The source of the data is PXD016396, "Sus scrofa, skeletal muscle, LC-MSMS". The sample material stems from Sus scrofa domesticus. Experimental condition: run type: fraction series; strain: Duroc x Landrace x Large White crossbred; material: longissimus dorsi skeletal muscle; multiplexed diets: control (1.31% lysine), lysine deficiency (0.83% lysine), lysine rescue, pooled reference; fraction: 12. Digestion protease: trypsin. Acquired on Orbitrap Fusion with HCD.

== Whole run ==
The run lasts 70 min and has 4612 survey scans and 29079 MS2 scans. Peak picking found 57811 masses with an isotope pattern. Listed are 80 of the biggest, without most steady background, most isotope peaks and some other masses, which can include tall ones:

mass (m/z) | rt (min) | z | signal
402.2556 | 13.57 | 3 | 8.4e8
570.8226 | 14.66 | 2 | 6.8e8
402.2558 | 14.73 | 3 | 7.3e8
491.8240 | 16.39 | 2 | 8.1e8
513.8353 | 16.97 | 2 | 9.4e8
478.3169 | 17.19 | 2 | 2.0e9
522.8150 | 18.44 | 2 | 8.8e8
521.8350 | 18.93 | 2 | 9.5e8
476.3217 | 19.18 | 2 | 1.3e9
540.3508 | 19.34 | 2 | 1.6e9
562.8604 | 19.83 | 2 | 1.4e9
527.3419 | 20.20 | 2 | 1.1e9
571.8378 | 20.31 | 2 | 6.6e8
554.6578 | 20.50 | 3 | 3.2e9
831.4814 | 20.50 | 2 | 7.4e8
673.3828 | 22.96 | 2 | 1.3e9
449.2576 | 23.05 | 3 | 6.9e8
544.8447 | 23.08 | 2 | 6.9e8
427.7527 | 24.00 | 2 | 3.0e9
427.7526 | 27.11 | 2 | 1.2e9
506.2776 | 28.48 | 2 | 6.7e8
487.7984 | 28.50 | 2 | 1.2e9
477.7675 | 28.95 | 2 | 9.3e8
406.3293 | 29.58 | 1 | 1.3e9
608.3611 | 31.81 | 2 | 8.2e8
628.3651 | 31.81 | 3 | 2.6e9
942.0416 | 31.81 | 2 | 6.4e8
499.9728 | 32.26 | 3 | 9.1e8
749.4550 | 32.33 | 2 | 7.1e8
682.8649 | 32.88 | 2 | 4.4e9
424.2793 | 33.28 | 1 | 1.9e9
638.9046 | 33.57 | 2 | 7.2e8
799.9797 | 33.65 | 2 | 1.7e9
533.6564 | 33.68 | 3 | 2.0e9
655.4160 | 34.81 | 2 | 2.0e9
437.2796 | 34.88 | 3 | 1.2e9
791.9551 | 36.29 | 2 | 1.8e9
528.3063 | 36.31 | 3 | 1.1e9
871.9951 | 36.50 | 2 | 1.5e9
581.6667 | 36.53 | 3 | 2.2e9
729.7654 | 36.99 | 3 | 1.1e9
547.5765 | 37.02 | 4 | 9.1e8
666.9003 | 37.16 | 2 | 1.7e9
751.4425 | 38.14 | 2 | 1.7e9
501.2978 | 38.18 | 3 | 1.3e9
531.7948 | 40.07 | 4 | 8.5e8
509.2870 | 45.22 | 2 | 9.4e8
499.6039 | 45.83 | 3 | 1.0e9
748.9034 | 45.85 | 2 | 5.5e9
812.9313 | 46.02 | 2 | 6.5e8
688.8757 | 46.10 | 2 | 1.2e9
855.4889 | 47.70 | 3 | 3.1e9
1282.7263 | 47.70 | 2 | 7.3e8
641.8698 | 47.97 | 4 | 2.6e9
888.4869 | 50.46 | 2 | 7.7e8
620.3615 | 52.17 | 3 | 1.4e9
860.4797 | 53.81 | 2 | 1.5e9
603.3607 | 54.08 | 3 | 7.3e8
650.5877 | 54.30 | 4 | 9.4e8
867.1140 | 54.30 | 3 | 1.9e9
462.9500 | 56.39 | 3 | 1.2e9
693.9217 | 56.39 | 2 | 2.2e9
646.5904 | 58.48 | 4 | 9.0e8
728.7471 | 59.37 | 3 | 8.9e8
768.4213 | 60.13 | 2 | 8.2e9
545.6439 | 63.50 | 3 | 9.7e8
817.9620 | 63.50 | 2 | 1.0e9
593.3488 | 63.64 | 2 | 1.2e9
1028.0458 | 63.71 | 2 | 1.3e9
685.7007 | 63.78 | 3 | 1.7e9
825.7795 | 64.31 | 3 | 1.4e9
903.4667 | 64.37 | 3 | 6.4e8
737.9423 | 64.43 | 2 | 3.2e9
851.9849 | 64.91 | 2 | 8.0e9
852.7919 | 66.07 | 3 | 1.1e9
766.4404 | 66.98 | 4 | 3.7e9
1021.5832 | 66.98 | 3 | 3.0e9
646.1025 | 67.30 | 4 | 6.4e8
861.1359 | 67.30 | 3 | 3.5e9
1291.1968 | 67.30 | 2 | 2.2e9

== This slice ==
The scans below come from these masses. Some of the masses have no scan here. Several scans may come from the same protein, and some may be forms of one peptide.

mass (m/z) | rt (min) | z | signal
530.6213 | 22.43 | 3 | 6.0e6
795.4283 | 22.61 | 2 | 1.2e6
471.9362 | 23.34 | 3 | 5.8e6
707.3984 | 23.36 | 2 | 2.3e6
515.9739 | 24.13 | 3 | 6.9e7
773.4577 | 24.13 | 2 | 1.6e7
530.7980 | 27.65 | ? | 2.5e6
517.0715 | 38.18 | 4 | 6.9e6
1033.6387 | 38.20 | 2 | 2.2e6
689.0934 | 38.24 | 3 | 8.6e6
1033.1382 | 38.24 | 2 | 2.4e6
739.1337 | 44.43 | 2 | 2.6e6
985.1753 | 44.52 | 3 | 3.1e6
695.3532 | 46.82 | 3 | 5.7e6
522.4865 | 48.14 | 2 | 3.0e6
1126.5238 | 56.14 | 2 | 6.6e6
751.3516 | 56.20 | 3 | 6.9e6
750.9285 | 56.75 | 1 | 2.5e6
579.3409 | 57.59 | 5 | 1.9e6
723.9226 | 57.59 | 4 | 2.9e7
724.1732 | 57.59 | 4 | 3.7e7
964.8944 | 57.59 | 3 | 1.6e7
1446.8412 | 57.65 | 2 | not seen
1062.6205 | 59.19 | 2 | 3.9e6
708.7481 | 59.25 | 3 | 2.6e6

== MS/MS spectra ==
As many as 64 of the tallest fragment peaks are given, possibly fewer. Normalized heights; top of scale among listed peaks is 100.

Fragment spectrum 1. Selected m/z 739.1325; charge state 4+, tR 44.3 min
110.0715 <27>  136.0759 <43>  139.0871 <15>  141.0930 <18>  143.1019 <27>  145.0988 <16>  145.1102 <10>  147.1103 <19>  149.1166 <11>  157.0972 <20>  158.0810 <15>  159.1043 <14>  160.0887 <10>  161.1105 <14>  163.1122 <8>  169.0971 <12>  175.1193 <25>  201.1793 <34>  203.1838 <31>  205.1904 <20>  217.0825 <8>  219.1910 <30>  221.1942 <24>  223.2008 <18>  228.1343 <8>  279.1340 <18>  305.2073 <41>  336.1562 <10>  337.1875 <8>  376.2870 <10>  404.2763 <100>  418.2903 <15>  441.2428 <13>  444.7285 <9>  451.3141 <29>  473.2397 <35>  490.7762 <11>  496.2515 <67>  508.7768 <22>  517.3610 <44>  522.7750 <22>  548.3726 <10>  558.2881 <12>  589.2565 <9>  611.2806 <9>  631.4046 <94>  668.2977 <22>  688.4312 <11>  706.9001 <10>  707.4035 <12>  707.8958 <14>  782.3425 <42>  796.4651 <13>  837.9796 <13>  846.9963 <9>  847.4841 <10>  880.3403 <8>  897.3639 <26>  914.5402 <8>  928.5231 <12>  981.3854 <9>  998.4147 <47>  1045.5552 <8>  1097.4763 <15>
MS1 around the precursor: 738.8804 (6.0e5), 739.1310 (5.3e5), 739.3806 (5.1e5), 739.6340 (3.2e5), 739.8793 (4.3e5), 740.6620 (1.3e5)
Proposed peptide: (+304.21)-VLNPSGAK(+304.21)TDTYVTDNGDGTYR at M+1 - 0.99
Protein: Filamin C (FLNC, A0A8D0QL10)
Annotation: 136.0759 -> immonium Y | 175.1193 -> y(1) | 217.0825 -> TD internal | 228.1343 -> LN internal | 376.2870 -> a(1) | 404.2763 -> b(1) | 496.2515 -> y(4) | 517.3610 -> b(2) | 611.2806 -> y(5) | 631.4046 -> b(3) | 668.2977 -> y(6) | 688.4312 -> b(8)++ | 782.3425 -> y(7) | 796.4651 -> b(10)++ | 837.9796 -> b(11)-H2O++ | 846.9963 -> b(11)++ | 880.3403 -> y(8)-NH3 | 897.3639 -> y(8) | 928.5231 -> b(12)++ | 981.3854 -> y(9)-NH3 | 998.4147 -> y(9) | 1097.4763 -> y(10)

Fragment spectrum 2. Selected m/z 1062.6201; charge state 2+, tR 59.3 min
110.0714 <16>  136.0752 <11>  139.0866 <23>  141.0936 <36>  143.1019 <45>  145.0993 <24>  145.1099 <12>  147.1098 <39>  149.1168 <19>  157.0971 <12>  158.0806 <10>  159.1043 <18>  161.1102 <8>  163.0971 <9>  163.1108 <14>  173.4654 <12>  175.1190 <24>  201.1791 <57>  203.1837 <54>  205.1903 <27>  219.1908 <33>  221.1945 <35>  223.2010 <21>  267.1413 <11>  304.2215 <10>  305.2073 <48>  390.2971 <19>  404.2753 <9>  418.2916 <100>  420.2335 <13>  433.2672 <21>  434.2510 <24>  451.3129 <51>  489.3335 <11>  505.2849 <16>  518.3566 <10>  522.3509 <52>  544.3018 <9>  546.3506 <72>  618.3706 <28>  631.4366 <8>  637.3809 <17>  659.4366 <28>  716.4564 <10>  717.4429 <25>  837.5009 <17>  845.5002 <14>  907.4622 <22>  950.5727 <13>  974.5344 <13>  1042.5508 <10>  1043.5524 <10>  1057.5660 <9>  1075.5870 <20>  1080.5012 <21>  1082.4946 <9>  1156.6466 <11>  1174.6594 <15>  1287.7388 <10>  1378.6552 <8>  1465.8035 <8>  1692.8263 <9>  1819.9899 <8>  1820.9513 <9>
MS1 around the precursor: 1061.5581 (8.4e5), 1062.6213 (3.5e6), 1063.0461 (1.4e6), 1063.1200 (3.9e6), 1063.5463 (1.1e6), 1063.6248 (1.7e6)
Proposed peptide: (+304.21)-IQIGEETVITVDAK(+304.21) - 0.99
Protein: Filamin C (FLNC, A0A8D0QL10)
Annotation: 390.2971 -> a(1) | 418.2916 -> b(1) | 451.3129 -> y(1) | 518.3566 -> a(2) | 522.3509 -> y(2) | 546.3506 -> b(2) | 631.4366 -> a(3) | 637.3809 -> y(3) | 659.4366 -> b(3) | 716.4564 -> b(4) | 837.5009 -> y(5) | 845.5002 -> b(5) | 950.5727 -> y(6) | 974.5344 -> b(6) | 1057.5660 -> b(7)-H2O | 1075.5870 -> b(7) | 1156.6466 -> b(8)-H2O | 1174.6594 -> b(8) | 1287.7388 -> b(9) | 1465.8035 -> y(11)

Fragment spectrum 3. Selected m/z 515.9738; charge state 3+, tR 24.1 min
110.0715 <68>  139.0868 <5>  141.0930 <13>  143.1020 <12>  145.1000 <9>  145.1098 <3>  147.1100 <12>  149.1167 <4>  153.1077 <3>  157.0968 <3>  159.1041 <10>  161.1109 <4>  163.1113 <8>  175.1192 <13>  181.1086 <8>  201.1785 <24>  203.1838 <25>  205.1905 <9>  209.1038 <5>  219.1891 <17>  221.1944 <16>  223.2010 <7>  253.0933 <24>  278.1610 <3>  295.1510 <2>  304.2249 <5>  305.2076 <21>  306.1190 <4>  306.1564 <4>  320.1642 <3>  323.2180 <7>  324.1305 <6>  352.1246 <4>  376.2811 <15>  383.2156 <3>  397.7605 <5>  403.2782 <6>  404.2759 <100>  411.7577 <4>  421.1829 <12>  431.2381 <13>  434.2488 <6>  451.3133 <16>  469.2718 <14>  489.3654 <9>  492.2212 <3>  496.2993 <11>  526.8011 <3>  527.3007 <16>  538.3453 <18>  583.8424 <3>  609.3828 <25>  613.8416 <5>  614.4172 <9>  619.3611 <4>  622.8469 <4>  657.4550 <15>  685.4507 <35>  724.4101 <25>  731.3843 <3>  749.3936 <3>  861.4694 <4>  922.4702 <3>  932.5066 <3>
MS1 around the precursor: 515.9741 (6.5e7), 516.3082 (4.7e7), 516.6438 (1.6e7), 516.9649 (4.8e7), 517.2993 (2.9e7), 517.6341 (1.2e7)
Proposed peptide: (+304.21)-VLPAHDASK(+304.21) - 0.99
Protein: Filamin C (FLNC, A0A8D0QL10)
Annotation: 110.0715 -> immonium H | 181.1086 -> AH-CO internal | 209.1038 -> AH internal | 253.0933 -> HD internal | 306.1564 -> PAH internal | 324.1305 -> AHD internal | 376.2811 -> a(1) | 404.2759 -> b(1) | 411.7577 -> b(5)++ | 421.1829 -> PAHD internal | 431.2381 -> y(5)++ | 451.3133 -> y(1) | 469.2718 -> b(6)++ | 489.3654 -> a(2) | 538.3453 -> y(2) | 609.3828 -> y(3) | 614.4172 -> b(3) | 657.4550 -> a(4) | 685.4507 -> b(4) | 724.4101 -> y(4) | 861.4694 -> y(5) | 932.5066 -> y(6)

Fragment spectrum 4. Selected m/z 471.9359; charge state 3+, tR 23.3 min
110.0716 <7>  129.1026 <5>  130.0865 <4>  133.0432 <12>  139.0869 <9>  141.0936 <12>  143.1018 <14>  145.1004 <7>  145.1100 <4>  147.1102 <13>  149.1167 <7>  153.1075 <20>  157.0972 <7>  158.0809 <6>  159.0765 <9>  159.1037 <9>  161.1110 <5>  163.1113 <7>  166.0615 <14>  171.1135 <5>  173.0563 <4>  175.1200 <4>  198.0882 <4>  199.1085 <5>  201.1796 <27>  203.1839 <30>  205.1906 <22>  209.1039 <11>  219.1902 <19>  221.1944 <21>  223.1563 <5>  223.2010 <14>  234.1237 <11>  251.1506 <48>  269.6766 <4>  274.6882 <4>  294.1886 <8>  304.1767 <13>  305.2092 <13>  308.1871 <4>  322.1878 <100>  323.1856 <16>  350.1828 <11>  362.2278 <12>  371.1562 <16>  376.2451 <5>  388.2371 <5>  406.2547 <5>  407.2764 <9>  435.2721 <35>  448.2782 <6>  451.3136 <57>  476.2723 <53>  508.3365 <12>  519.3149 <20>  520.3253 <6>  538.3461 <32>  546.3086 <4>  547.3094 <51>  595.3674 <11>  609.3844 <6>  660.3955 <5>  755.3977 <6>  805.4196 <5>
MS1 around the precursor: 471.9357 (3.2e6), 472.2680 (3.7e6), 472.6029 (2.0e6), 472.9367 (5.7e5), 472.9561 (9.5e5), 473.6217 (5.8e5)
Proposed peptide: IHALPTGDASK(+304.21) - 0.99
Protein: Filamin C (FLNC, A0A8D0QL10)
Annotation: 110.0716 -> immonium H | 223.1563 -> a(2) | 251.1506 -> b(2) | 269.6766 -> y(2)++ | 294.1886 -> a(3) | 304.1767 -> b(3)-H2O | 305.2092 -> intact tag | 308.1871 -> b(6)-H2O++ | 322.1878 -> b(3) | 371.1562 -> PTGD internal | 407.2764 -> a(4) | 435.2721 -> b(4) | 451.3136 -> y(1) | 538.3461 -> y(2) | 609.3844 -> y(3) | 805.4196 -> b(8)

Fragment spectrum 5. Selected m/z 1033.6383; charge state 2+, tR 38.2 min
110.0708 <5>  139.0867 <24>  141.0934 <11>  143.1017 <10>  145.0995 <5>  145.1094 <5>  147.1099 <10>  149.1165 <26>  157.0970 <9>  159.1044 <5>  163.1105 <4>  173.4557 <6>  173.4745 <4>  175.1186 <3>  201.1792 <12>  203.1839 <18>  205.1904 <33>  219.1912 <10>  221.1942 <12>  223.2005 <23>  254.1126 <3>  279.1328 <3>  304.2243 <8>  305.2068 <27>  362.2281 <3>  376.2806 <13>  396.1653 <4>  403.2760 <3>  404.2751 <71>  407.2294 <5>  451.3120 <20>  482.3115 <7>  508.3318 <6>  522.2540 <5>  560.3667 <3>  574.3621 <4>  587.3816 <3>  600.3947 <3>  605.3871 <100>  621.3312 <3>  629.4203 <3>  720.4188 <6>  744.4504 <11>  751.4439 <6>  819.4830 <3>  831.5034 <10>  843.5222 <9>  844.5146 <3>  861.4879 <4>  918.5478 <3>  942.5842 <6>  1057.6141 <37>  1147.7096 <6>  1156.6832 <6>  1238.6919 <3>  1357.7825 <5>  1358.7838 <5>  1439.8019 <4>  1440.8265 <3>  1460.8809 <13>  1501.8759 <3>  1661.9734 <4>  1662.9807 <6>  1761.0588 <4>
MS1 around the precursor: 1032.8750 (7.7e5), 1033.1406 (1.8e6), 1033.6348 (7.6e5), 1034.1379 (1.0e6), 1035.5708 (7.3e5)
Proposed peptide: (+304.21)-VPVK(+304.21)DVVDPGK(+304.21) at M+1 - 0.99
Protein: Filamin C (FLNC, A0A8D0QL10)
Annotation: 305.2068 -> intact tag | 376.2806 -> a(1) | 404.2751 -> b(1) | 451.3120 -> y(1) | 508.3318 -> y(2) | 574.3621 -> b(5)++ | 600.3947 -> b(3) | 605.3871 -> y(3) | 629.4203 -> PVK(+304.21) internal | 720.4188 -> y(4) | 744.4504 -> PVK(+304.21)D internal | 819.4830 -> y(5) | 831.5034 -> y(10)++ | 918.5478 -> y(6) | 942.5842 -> PVK(+304.21)DVV internal | 1147.7096 -> b(5) | 1460.8809 -> b(8) | 1661.9734 -> y(10) | 1662.9807 -> y(10) M+1

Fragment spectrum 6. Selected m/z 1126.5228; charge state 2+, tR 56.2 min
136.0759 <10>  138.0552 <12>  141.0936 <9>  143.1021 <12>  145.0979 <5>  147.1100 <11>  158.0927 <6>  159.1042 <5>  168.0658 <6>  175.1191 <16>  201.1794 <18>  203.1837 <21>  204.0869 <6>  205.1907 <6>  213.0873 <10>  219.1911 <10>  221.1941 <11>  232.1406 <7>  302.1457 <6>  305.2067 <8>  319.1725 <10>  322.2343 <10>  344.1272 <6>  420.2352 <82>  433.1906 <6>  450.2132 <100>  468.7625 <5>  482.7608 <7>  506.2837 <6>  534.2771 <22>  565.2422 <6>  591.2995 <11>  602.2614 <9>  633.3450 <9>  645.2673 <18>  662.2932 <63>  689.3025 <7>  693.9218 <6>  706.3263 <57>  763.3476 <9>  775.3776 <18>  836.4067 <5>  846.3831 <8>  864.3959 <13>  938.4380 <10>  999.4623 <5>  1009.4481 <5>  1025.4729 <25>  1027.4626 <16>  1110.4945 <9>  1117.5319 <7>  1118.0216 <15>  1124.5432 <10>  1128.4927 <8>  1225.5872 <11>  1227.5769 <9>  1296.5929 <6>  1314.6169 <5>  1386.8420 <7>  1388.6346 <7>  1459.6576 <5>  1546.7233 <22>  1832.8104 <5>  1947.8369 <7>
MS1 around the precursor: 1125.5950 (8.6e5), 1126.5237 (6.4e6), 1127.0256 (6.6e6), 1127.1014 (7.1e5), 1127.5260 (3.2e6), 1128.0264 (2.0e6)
Proposed peptide: (+304.21)-DNGDGTYTVSYLPDMSGR - 0.99
Protein: Filamin C (FLNC, A0A8D0QL10)
Annotation: 136.0759 -> immonium Y | 158.0927 -> y(1)-NH3 | 175.1191 -> y(1) | 213.0873 -> PD internal | 232.1406 -> y(2) | 302.1457 -> y(3)-NH3 | 319.1725 -> y(3) | 344.1272 -> PDM internal | 420.2352 -> b(1) | 433.1906 -> y(4)-NH3 | 450.2132 -> y(4) | 506.2837 -> a(2) | 534.2771 -> b(2) | 565.2422 -> y(5) | 591.2995 -> b(3) | 645.2673 -> y(6)-NH3 | 662.2932 -> y(6) | 689.3025 -> b(4)-NH3 | 706.3263 -> b(4) | 763.3476 -> b(5) | 775.3776 -> y(7) | 836.4067 -> a(6) | 846.3831 -> b(6)-H2O | 864.3959 -> b(6) | 938.4380 -> y(8) | 999.4623 -> a(7) | 1009.4481 -> b(7)-H2O | 1025.4729 -> y(9) | 1027.4626 -> b(7) | 1110.4945 -> b(8)-H2O | 1117.5319 -> p-H2O++ | 1118.0216 -> p-NH3++ | 1124.5432 -> y(10) | 1225.5872 -> y(11) | 1227.5769 -> b(9) | 1296.5929 -> b(10)-H2O | 1314.6169 -> b(10) | 1388.6346 -> y(12) | 1459.6576 -> b(11)-H2O | 1546.7233 -> y(14) | 1832.8104 -> y(17)

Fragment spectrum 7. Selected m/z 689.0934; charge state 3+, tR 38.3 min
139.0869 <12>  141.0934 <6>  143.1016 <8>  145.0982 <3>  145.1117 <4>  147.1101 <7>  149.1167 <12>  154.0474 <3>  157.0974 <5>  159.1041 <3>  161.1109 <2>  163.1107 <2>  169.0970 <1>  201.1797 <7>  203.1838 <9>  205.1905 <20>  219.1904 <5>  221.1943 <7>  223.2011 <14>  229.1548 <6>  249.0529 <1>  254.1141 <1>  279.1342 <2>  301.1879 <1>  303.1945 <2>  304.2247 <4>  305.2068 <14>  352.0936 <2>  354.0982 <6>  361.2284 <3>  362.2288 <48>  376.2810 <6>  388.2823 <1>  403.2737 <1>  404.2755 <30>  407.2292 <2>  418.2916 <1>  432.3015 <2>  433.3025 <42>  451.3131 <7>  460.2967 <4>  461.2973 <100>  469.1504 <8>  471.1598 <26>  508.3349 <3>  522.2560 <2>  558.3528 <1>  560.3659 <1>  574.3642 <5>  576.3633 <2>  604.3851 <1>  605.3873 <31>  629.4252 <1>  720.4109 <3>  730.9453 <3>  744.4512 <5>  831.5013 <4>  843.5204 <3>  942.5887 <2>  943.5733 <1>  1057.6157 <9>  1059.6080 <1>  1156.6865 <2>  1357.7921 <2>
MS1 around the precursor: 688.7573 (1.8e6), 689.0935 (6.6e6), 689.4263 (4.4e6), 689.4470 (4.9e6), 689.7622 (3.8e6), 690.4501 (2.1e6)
Proposed peptide: (+304.21)-VPVK(+304.21)DVVDPGK(+304.21) - 0.99
Protein: Filamin C (FLNC, A0A8D0QL10)
Annotation: 303.1945 -> y(3)++ | 376.2810 -> a(1) | 404.2755 -> b(1) | 433.3025 -> y(1)-H2O | 451.3131 -> y(1) | 508.3349 -> y(2) | 574.3642 -> b(5)++ | 605.3873 -> y(3) | 720.4109 -> y(4) | 730.9453 -> b(8)++ | 831.5013 -> y(10)++

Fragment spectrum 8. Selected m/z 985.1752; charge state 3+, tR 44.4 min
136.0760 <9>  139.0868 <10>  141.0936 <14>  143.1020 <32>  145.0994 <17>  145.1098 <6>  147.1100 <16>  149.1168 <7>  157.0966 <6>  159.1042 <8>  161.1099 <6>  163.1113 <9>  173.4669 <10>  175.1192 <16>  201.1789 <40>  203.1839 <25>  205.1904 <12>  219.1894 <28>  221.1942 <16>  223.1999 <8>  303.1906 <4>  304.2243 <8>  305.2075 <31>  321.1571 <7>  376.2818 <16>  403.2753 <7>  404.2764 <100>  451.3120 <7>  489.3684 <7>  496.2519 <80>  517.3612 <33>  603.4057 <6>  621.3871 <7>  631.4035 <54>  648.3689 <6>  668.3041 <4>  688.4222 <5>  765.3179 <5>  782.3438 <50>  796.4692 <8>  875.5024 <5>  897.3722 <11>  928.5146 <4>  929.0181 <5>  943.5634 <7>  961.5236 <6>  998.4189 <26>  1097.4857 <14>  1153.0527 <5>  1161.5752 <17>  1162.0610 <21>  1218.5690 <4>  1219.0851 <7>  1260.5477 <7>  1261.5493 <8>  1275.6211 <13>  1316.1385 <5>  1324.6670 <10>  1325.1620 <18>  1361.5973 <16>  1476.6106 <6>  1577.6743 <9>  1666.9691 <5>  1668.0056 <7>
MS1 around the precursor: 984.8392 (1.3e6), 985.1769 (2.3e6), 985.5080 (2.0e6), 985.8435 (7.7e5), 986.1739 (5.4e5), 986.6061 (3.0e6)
Proposed peptide: (+304.21)-VLNPSGAK(+304.21)TDTYVTDNGDGTYR at M+1 - 0.99
Protein: Filamin C (FLNC, A0A8D0QL10)
Annotation: 136.0760 -> immonium Y | 175.1192 -> y(1) | 321.1571 -> y(2)-NH3 | 376.2818 -> a(1) | 404.2764 -> b(1) | 489.3684 -> a(2) | 496.2519 -> y(4) | 517.3612 -> b(2) | 603.4057 -> a(3) | 631.4035 -> b(3) | 668.3041 -> y(6) | 688.4222 -> b(8)++ | 765.3179 -> y(7)-NH3 | 782.3438 -> y(7) | 796.4692 -> b(10)++ | 897.3722 -> y(8) | 928.5146 -> b(12)++ | 929.0181 -> b(12)++ M+1 | 943.5634 -> b(7) | 998.4189 -> y(9) | 1097.4857 -> y(10) | 1153.0527 -> y(19)-NH3++ | 1161.5752 -> y(19)++ | 1218.5690 -> y(20)++ | 1260.5477 -> y(11) | 1261.5493 -> y(11) M+1 | 1361.5973 -> y(12) | 1476.6106 -> y(13) | 1577.6743 -> y(14)

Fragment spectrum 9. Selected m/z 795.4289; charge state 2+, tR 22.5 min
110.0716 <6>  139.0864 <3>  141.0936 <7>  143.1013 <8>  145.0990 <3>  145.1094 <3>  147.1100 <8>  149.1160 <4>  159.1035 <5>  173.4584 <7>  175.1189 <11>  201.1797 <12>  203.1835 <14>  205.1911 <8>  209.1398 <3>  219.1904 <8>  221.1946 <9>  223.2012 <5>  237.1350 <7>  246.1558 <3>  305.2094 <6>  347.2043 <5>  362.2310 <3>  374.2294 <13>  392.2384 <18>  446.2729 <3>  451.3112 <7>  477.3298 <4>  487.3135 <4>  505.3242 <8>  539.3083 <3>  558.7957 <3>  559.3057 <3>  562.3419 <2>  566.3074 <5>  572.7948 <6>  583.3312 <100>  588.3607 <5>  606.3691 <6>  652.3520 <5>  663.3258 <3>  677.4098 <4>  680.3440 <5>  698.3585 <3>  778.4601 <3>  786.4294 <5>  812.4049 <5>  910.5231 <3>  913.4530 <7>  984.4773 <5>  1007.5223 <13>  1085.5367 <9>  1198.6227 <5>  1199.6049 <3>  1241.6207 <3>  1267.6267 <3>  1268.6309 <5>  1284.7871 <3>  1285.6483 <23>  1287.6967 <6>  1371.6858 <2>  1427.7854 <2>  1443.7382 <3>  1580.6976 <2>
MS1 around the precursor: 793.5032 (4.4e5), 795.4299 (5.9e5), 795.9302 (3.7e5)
Proposed peptide: (+304.21)-SLTATGGN(+0.98)HVTAR - 0.99
Protein: Filamin C (FLNC, A0A8D0QL10)
Annotation: 110.0716 -> immonium H | 175.1189 -> y(1) | 209.1398 -> HV-CO internal | 237.1350 -> HV internal | 246.1558 -> y(2) | 347.2043 -> y(3) | 392.2384 -> b(1) | 446.2729 -> y(4) | 477.3298 -> a(2) | 487.3135 -> b(2)-H2O | 505.3242 -> b(2) | 566.3074 -> y(5)-NH3 | 572.7948 -> b(9)++ | 583.3312 -> y(5) | 588.3607 -> b(3)-H2O | 606.3691 -> b(3) | 677.4098 -> b(4) | 680.3440 -> y(6)-H2O | 698.3585 -> y(6) | 778.4601 -> b(5) | 786.4294 -> p-H2O++ | 812.4049 -> y(8) | 913.4530 -> y(9) | 984.4773 -> y(10) | 1007.5223 -> b(8) | 1085.5367 -> y(11) | 1198.6227 -> y(12)

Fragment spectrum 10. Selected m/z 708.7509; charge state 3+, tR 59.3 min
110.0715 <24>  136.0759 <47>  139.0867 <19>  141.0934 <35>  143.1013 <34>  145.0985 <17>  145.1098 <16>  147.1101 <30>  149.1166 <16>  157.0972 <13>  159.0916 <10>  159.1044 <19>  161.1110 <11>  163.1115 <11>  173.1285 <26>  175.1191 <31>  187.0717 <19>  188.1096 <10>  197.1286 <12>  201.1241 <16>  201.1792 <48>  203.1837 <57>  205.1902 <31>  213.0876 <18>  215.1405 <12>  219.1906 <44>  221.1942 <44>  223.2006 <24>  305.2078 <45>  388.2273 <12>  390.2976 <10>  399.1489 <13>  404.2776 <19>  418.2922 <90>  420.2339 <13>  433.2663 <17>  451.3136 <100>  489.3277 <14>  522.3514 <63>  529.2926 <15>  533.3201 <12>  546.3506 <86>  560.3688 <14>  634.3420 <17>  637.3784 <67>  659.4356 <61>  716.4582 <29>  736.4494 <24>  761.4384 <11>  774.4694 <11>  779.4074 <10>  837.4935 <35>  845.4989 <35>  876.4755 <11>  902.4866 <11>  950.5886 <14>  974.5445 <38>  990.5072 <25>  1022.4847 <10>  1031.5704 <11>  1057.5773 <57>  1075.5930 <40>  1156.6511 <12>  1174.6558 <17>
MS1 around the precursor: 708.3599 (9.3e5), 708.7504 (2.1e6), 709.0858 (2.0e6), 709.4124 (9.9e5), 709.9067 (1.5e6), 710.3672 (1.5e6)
The same neutral mass as scan 2, in a different charge state and at about the same time. Shared peaks include that scan's b(6), b(7), b(8), y(1), y(2), y(3), y(5) and y(6).
Proposed peptide: (+304.21)-IQIGEETVITVDAK(+304.21) - 0.99
Protein: Filamin C (FLNC, A0A8D0QL10)
Annotation: 173.1285 -> TV-CO internal | 187.0717 -> GE internal | 201.1241 -> TV internal | 390.2976 -> a(1) | 418.2922 -> b(1) | 451.3136 -> y(1) | 522.3514 -> y(2) | 546.3506 -> b(2) | 637.3784 -> y(3) | 659.4356 -> b(3) | 716.4582 -> b(4) | 736.4494 -> y(4) | 837.4935 -> y(5) | 845.4989 -> b(5) | 950.5886 -> y(6) | 974.5445 -> b(6) | 1057.5773 -> b(7)-H2O | 1075.5930 -> b(7) | 1156.6511 -> b(8)-H2O | 1174.6558 -> b(8)

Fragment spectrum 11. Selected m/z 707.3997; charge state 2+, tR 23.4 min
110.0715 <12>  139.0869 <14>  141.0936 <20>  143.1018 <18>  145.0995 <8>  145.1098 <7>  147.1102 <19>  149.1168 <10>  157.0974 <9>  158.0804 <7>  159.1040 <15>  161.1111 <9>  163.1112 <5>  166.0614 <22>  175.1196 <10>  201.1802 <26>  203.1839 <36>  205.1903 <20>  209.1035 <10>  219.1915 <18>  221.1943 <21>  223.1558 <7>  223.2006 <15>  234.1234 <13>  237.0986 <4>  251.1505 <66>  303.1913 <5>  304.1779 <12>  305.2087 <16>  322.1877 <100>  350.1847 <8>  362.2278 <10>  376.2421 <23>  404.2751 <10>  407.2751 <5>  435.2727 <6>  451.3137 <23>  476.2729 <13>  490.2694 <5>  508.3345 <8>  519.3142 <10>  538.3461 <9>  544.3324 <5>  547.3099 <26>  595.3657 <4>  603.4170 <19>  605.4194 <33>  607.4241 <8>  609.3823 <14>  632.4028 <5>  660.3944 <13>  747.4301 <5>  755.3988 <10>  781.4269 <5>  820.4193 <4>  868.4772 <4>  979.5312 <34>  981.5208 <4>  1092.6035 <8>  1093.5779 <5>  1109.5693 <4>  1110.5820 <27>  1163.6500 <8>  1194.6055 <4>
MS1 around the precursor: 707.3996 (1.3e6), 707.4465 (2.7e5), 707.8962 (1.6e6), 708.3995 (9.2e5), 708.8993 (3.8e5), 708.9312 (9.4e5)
Same neutral mass as scan 4, in a different charge state and at about the same time. Recurring here: that scan's b(2), b(3), b(4), y(1), y(2) and y(3).
Proposed peptide: IHALPTGDASK(+304.21) - 0.99
Protein: Filamin C (FLNC, A0A8D0QL10)
Annotation: 110.0715 -> immonium H | 223.1558 -> a(2) | 251.1505 -> b(2) | 304.1779 -> b(3)-H2O | 305.2087 -> intact tag | 322.1877 -> b(3) | 407.2751 -> a(4) | 435.2727 -> b(4) | 451.3137 -> y(1) | 490.2694 -> y(7)++ | 538.3461 -> y(2) | 609.3823 -> y(3) | 781.4269 -> y(5) | 979.5312 -> y(7) | 1092.6035 -> y(8) | 1163.6500 -> y(9)

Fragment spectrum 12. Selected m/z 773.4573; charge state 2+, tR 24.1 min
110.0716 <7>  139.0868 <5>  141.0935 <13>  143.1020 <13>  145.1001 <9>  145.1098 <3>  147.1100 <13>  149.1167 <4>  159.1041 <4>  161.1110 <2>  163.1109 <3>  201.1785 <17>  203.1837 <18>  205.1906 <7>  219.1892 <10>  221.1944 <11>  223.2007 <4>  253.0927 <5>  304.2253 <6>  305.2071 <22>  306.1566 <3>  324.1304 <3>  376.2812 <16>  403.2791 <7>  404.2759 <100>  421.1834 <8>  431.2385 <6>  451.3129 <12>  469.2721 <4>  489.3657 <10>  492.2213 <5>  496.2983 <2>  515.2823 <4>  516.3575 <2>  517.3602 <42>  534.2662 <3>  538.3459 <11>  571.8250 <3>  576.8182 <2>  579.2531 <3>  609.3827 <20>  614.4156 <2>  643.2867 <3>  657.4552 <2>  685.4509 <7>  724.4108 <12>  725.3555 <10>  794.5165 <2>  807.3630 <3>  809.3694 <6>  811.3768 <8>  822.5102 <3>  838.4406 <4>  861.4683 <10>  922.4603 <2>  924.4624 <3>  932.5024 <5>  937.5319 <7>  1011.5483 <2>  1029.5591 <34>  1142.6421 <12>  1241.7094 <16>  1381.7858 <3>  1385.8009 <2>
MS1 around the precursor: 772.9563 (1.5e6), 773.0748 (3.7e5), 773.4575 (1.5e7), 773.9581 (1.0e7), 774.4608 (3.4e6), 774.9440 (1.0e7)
The same neutral mass as scan 3, in a different charge state and at about the same time. The peaks in common include scan 3's b(6)++, y(1), y(2), y(3), y(4), y(5), y(5)++ and y(6).
Proposed peptide: (+304.21)-VLPAHDASK(+304.21) - 0.99
Protein: Filamin C (FLNC, A0A8D0QL10)
Annotation: 110.0716 -> immonium H | 253.0927 -> HD internal | 306.1566 -> PAH internal | 324.1304 -> AHD internal | 376.2812 -> a(1) | 404.2759 -> b(1) | 421.1834 -> PAHD internal | 431.2385 -> y(5)++ | 451.3129 -> y(1) | 469.2721 -> b(6)++ | 489.3657 -> a(2) | 515.2823 -> y(7)++ | 517.3602 -> b(2) | 538.3459 -> y(2) | 571.8250 -> y(8)++ | 579.2531 -> PAHDAS internal | 609.3827 -> y(3) | 614.4156 -> b(3) | 657.4552 -> a(4) | 685.4509 -> b(4) | 724.4108 -> y(4) | 794.5165 -> a(5) | 822.5102 -> b(5) | 861.4683 -> y(5) | 932.5024 -> y(6) | 937.5319 -> b(6) | 1011.5483 -> y(7)-H2O | 1029.5591 -> y(7) | 1142.6421 -> y(8)

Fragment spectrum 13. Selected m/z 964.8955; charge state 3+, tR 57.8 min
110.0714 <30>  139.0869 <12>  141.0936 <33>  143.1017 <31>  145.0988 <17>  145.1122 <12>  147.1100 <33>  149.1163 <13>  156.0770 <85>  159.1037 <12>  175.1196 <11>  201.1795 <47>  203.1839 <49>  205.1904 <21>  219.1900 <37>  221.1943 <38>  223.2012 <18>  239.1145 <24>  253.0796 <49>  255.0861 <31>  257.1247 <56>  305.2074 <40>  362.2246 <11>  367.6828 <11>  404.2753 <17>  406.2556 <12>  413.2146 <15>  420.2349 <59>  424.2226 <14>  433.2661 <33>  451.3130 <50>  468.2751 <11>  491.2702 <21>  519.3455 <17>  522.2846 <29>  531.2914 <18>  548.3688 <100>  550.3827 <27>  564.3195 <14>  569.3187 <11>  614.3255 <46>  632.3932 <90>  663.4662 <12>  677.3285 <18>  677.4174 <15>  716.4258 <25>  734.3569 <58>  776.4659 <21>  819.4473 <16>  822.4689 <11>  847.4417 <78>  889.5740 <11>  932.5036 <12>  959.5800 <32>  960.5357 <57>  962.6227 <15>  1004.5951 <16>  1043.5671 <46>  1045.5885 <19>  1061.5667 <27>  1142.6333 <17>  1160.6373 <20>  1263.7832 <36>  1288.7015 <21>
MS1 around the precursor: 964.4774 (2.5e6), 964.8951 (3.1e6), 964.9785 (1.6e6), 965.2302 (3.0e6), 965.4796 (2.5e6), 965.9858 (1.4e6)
Proposed peptide: (+304.21)-DAGEGLLTVQILDPEGK(+304.21)PK(+304.21) - 0.99
Protein: Filamin C (FLNC, A0A8D0QL10)
Annotation: 420.2349 -> b(1) | 451.3130 -> y(1) | 491.2702 -> b(2) | 519.3455 -> y(4)++ | 548.3688 -> y(2) | 632.3932 -> y(6)++ | 677.3285 -> b(4) | 734.3569 -> b(5) | 819.4473 -> a(6) | 847.4417 -> b(6) | 960.5357 -> b(7) | 1043.5671 -> b(8)-H2O | 1061.5667 -> b(8) | 1142.6333 -> b(9)-H2O | 1160.6373 -> b(9) | 1263.7832 -> y(6) | 1288.7015 -> b(10)

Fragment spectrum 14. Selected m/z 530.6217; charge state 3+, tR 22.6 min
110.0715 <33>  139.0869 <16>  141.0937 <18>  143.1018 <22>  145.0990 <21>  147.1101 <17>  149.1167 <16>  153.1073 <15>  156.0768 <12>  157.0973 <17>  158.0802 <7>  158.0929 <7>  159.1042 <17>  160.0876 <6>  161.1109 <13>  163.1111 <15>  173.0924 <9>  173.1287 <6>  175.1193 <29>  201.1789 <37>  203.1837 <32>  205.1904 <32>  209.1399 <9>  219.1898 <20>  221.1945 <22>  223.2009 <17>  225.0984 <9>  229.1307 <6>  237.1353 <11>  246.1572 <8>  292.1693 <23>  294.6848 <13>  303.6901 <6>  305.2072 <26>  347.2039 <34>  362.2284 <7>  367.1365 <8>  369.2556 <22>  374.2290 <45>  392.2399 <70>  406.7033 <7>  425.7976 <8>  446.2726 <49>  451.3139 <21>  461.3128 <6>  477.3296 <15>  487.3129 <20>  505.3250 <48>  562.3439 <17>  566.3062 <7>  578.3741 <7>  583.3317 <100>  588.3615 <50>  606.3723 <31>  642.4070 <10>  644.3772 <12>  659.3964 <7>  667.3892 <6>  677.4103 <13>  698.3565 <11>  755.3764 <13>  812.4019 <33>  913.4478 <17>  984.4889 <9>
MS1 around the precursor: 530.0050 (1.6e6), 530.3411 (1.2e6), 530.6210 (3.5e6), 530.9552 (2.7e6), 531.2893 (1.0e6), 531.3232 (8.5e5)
The same neutral mass as scan 9, in a different charge state and at about the same time. Shared peaks include scan 9's y(2), y(3), y(4), y(5), y(6), y(8), y(9) and y(10).
Proposed peptide: (+304.21)-SLTATGGN(+0.98)HVTAR - 0.99
Protein: Filamin C (FLNC, A0A8D0QL10)
Annotation: 110.0715 -> immonium H | 158.0929 -> y(1)-NH3 | 173.0924 -> TA internal | 175.1193 -> y(1) | 209.1399 -> HV-CO internal | 229.1307 -> y(2)-NH3 | 237.1353 -> HV internal | 246.1572 -> y(2) | 292.1693 -> y(5)++ | 347.2039 -> y(3) | 367.1365 -> GGN(+0.98)H internal | 392.2399 -> b(1) | 406.7033 -> y(8)++ | 446.2726 -> y(4) | 477.3296 -> a(2) | 487.3129 -> b(2)-H2O | 505.3250 -> b(2) | 566.3062 -> y(5)-NH3 | 578.3741 -> a(3) | 583.3317 -> y(5) | 588.3615 -> b(3)-H2O | 606.3723 -> b(3) | 659.3964 -> b(4)-H2O | 677.4103 -> b(4) | 698.3565 -> y(6) | 755.3764 -> y(7) | 812.4019 -> y(8) | 913.4478 -> y(9) | 984.4889 -> y(10)

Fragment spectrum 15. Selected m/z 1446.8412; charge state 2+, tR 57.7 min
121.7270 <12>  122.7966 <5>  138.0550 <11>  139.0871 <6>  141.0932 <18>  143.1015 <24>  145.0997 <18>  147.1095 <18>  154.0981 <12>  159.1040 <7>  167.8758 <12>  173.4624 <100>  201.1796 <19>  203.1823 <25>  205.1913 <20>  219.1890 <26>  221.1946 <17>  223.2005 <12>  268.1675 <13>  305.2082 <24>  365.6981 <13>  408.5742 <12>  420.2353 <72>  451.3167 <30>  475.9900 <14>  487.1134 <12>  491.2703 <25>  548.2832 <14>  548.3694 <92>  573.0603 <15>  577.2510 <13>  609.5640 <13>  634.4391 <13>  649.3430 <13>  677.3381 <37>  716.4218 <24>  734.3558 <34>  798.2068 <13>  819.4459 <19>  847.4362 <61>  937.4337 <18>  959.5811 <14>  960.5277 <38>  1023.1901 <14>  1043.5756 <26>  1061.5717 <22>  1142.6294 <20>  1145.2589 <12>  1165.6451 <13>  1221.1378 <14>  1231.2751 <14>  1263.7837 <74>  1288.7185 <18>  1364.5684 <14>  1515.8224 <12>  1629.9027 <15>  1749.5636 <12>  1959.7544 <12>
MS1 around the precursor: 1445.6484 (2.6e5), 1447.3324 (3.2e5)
Same neutral mass as scan 13, at another charge and at about the same time. The peaks in common include that scan's b(5), b(6), b(7), b(8), b(10), y(1), y(2) and y(6).
Proposed peptide: (+304.21)-DAGEGLLTVQILDPEGK(+304.21)PK(+304.21) - 0.99
Protein: Filamin C (FLNC, A0A8D0QL10)
Annotation: 420.2353 -> b(1) | 451.3167 -> y(1) | 491.2703 -> b(2) | 548.3694 -> y(2) | 649.3430 -> a(4) | 677.3381 -> b(4) | 716.4218 -> PEGK(+304.21) internal | 734.3558 -> b(5) | 819.4459 -> a(6) | 847.4362 -> b(6) | 960.5277 -> b(7) | 1043.5756 -> b(8)-H2O | 1061.5717 -> b(8) | 1142.6294 -> b(9)-H2O | 1263.7837 -> y(6) | 1288.7185 -> b(10) | 1629.9027 -> b(13)

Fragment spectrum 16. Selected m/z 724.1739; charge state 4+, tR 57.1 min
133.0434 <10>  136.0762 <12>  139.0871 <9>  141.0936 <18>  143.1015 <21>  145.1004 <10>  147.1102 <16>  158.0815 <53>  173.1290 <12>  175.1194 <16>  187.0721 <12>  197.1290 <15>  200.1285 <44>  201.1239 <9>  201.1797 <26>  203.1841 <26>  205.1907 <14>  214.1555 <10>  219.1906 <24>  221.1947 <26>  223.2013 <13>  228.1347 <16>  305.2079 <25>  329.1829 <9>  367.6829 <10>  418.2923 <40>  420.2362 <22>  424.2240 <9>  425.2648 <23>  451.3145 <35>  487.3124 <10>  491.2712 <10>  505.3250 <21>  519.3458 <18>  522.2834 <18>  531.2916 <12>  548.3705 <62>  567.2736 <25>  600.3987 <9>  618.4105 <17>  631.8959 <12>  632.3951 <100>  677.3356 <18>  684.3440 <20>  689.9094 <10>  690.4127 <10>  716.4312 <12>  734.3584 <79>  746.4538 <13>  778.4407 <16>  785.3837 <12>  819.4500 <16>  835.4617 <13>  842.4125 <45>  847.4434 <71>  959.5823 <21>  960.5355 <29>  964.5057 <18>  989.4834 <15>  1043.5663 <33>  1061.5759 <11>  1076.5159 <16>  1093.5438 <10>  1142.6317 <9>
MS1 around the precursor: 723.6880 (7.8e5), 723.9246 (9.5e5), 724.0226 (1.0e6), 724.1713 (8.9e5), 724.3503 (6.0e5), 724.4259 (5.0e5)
Proposed peptide: (+304.21)-DAGEGLLTVQILDPEGK(+304.21)PK(+304.21) at M+1 - 0.98
Protein: Filamin C (FLNC, A0A8D0QL10)
Annotation: 329.1829 -> TVQ internal | 420.2362 -> b(1) | 451.3145 -> y(1) | 491.2712 -> b(2) | 519.3458 -> y(4)++ | 548.3705 -> y(2) | 632.3951 -> y(6)++ | 677.3356 -> b(4) | 689.9094 -> y(7)++ | 690.4127 -> y(7)++ M+1 | 734.3584 -> b(5) | 746.4538 -> y(8)++ | 819.4500 -> a(6) | 847.4434 -> b(6) | 960.5355 -> b(7) | 1043.5663 -> b(8)-H2O | 1061.5759 -> b(8) | 1142.6317 -> b(9)-H2O

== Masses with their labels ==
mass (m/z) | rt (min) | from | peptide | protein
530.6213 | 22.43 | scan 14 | (+304.21)-SLTATGGN(+0.98)HVTAR | FLNC
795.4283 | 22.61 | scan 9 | (+304.21)-SLTATGGN(+0.98)HVTAR | FLNC
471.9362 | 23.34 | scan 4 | IHALPTGDASK(+304.21) | FLNC
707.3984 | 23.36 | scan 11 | IHALPTGDASK(+304.21) | FLNC
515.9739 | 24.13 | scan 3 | (+304.21)-VLPAHDASK(+304.21) | FLNC
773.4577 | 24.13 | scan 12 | (+304.21)-VLPAHDASK(+304.21) | FLNC
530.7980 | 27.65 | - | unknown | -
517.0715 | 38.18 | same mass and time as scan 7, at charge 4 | (+304.21)-VPVK(+304.21)DVVDPGK(+304.21) | FLNC
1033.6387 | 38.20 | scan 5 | (+304.21)-VPVK(+304.21)DVVDPGK(+304.21) at M+1 | FLNC
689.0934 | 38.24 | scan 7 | (+304.21)-VPVK(+304.21)DVVDPGK(+304.21) | FLNC
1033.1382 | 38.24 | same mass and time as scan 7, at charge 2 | (+304.21)-VPVK(+304.21)DVVDPGK(+304.21) | FLNC
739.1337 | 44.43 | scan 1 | (+304.21)-VLNPSGAK(+304.21)TDTYVTDNGDGTYR at M+1 | FLNC
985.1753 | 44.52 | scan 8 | (+304.21)-VLNPSGAK(+304.21)TDTYVTDNGDGTYR at M+1 | FLNC
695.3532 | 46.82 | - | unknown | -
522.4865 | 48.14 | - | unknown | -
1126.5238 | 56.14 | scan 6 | (+304.21)-DNGDGTYTVSYLPDMSGR | FLNC
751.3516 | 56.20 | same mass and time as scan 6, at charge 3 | (+304.21)-DNGDGTYTVSYLPDMSGR | FLNC
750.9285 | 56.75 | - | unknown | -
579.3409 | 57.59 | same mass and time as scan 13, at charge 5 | (+304.21)-DAGEGLLTVQILDPEGK(+304.21)PK(+304.21) | FLNC
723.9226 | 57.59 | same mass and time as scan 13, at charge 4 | (+304.21)-DAGEGLLTVQILDPEGK(+304.21)PK(+304.21) | FLNC
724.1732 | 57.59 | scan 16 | (+304.21)-DAGEGLLTVQILDPEGK(+304.21)PK(+304.21) at M+1 | FLNC
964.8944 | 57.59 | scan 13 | (+304.21)-DAGEGLLTVQILDPEGK(+304.21)PK(+304.21) | FLNC
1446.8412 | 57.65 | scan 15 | (+304.21)-DAGEGLLTVQILDPEGK(+304.21)PK(+304.21) | FLNC
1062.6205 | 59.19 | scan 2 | (+304.21)-IQIGEETVITVDAK(+304.21) | FLNC
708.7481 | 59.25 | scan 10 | (+304.21)-IQIGEETVITVDAK(+304.21) | FLNC

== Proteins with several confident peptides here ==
- Scans 1, 2, 3, 4, 5, 6, 7, 8, 9, 10, 11, 12, 13, 14, 15 and 16: 8 peptides of Filamin C (FLNC, A0A8D0QL10). These scans cover residues 1301-1335, 1457-1467, 1555-1563, 1590-1608, 1614-1631, 1650-1660 and 1680-1693 of its 2741 residues.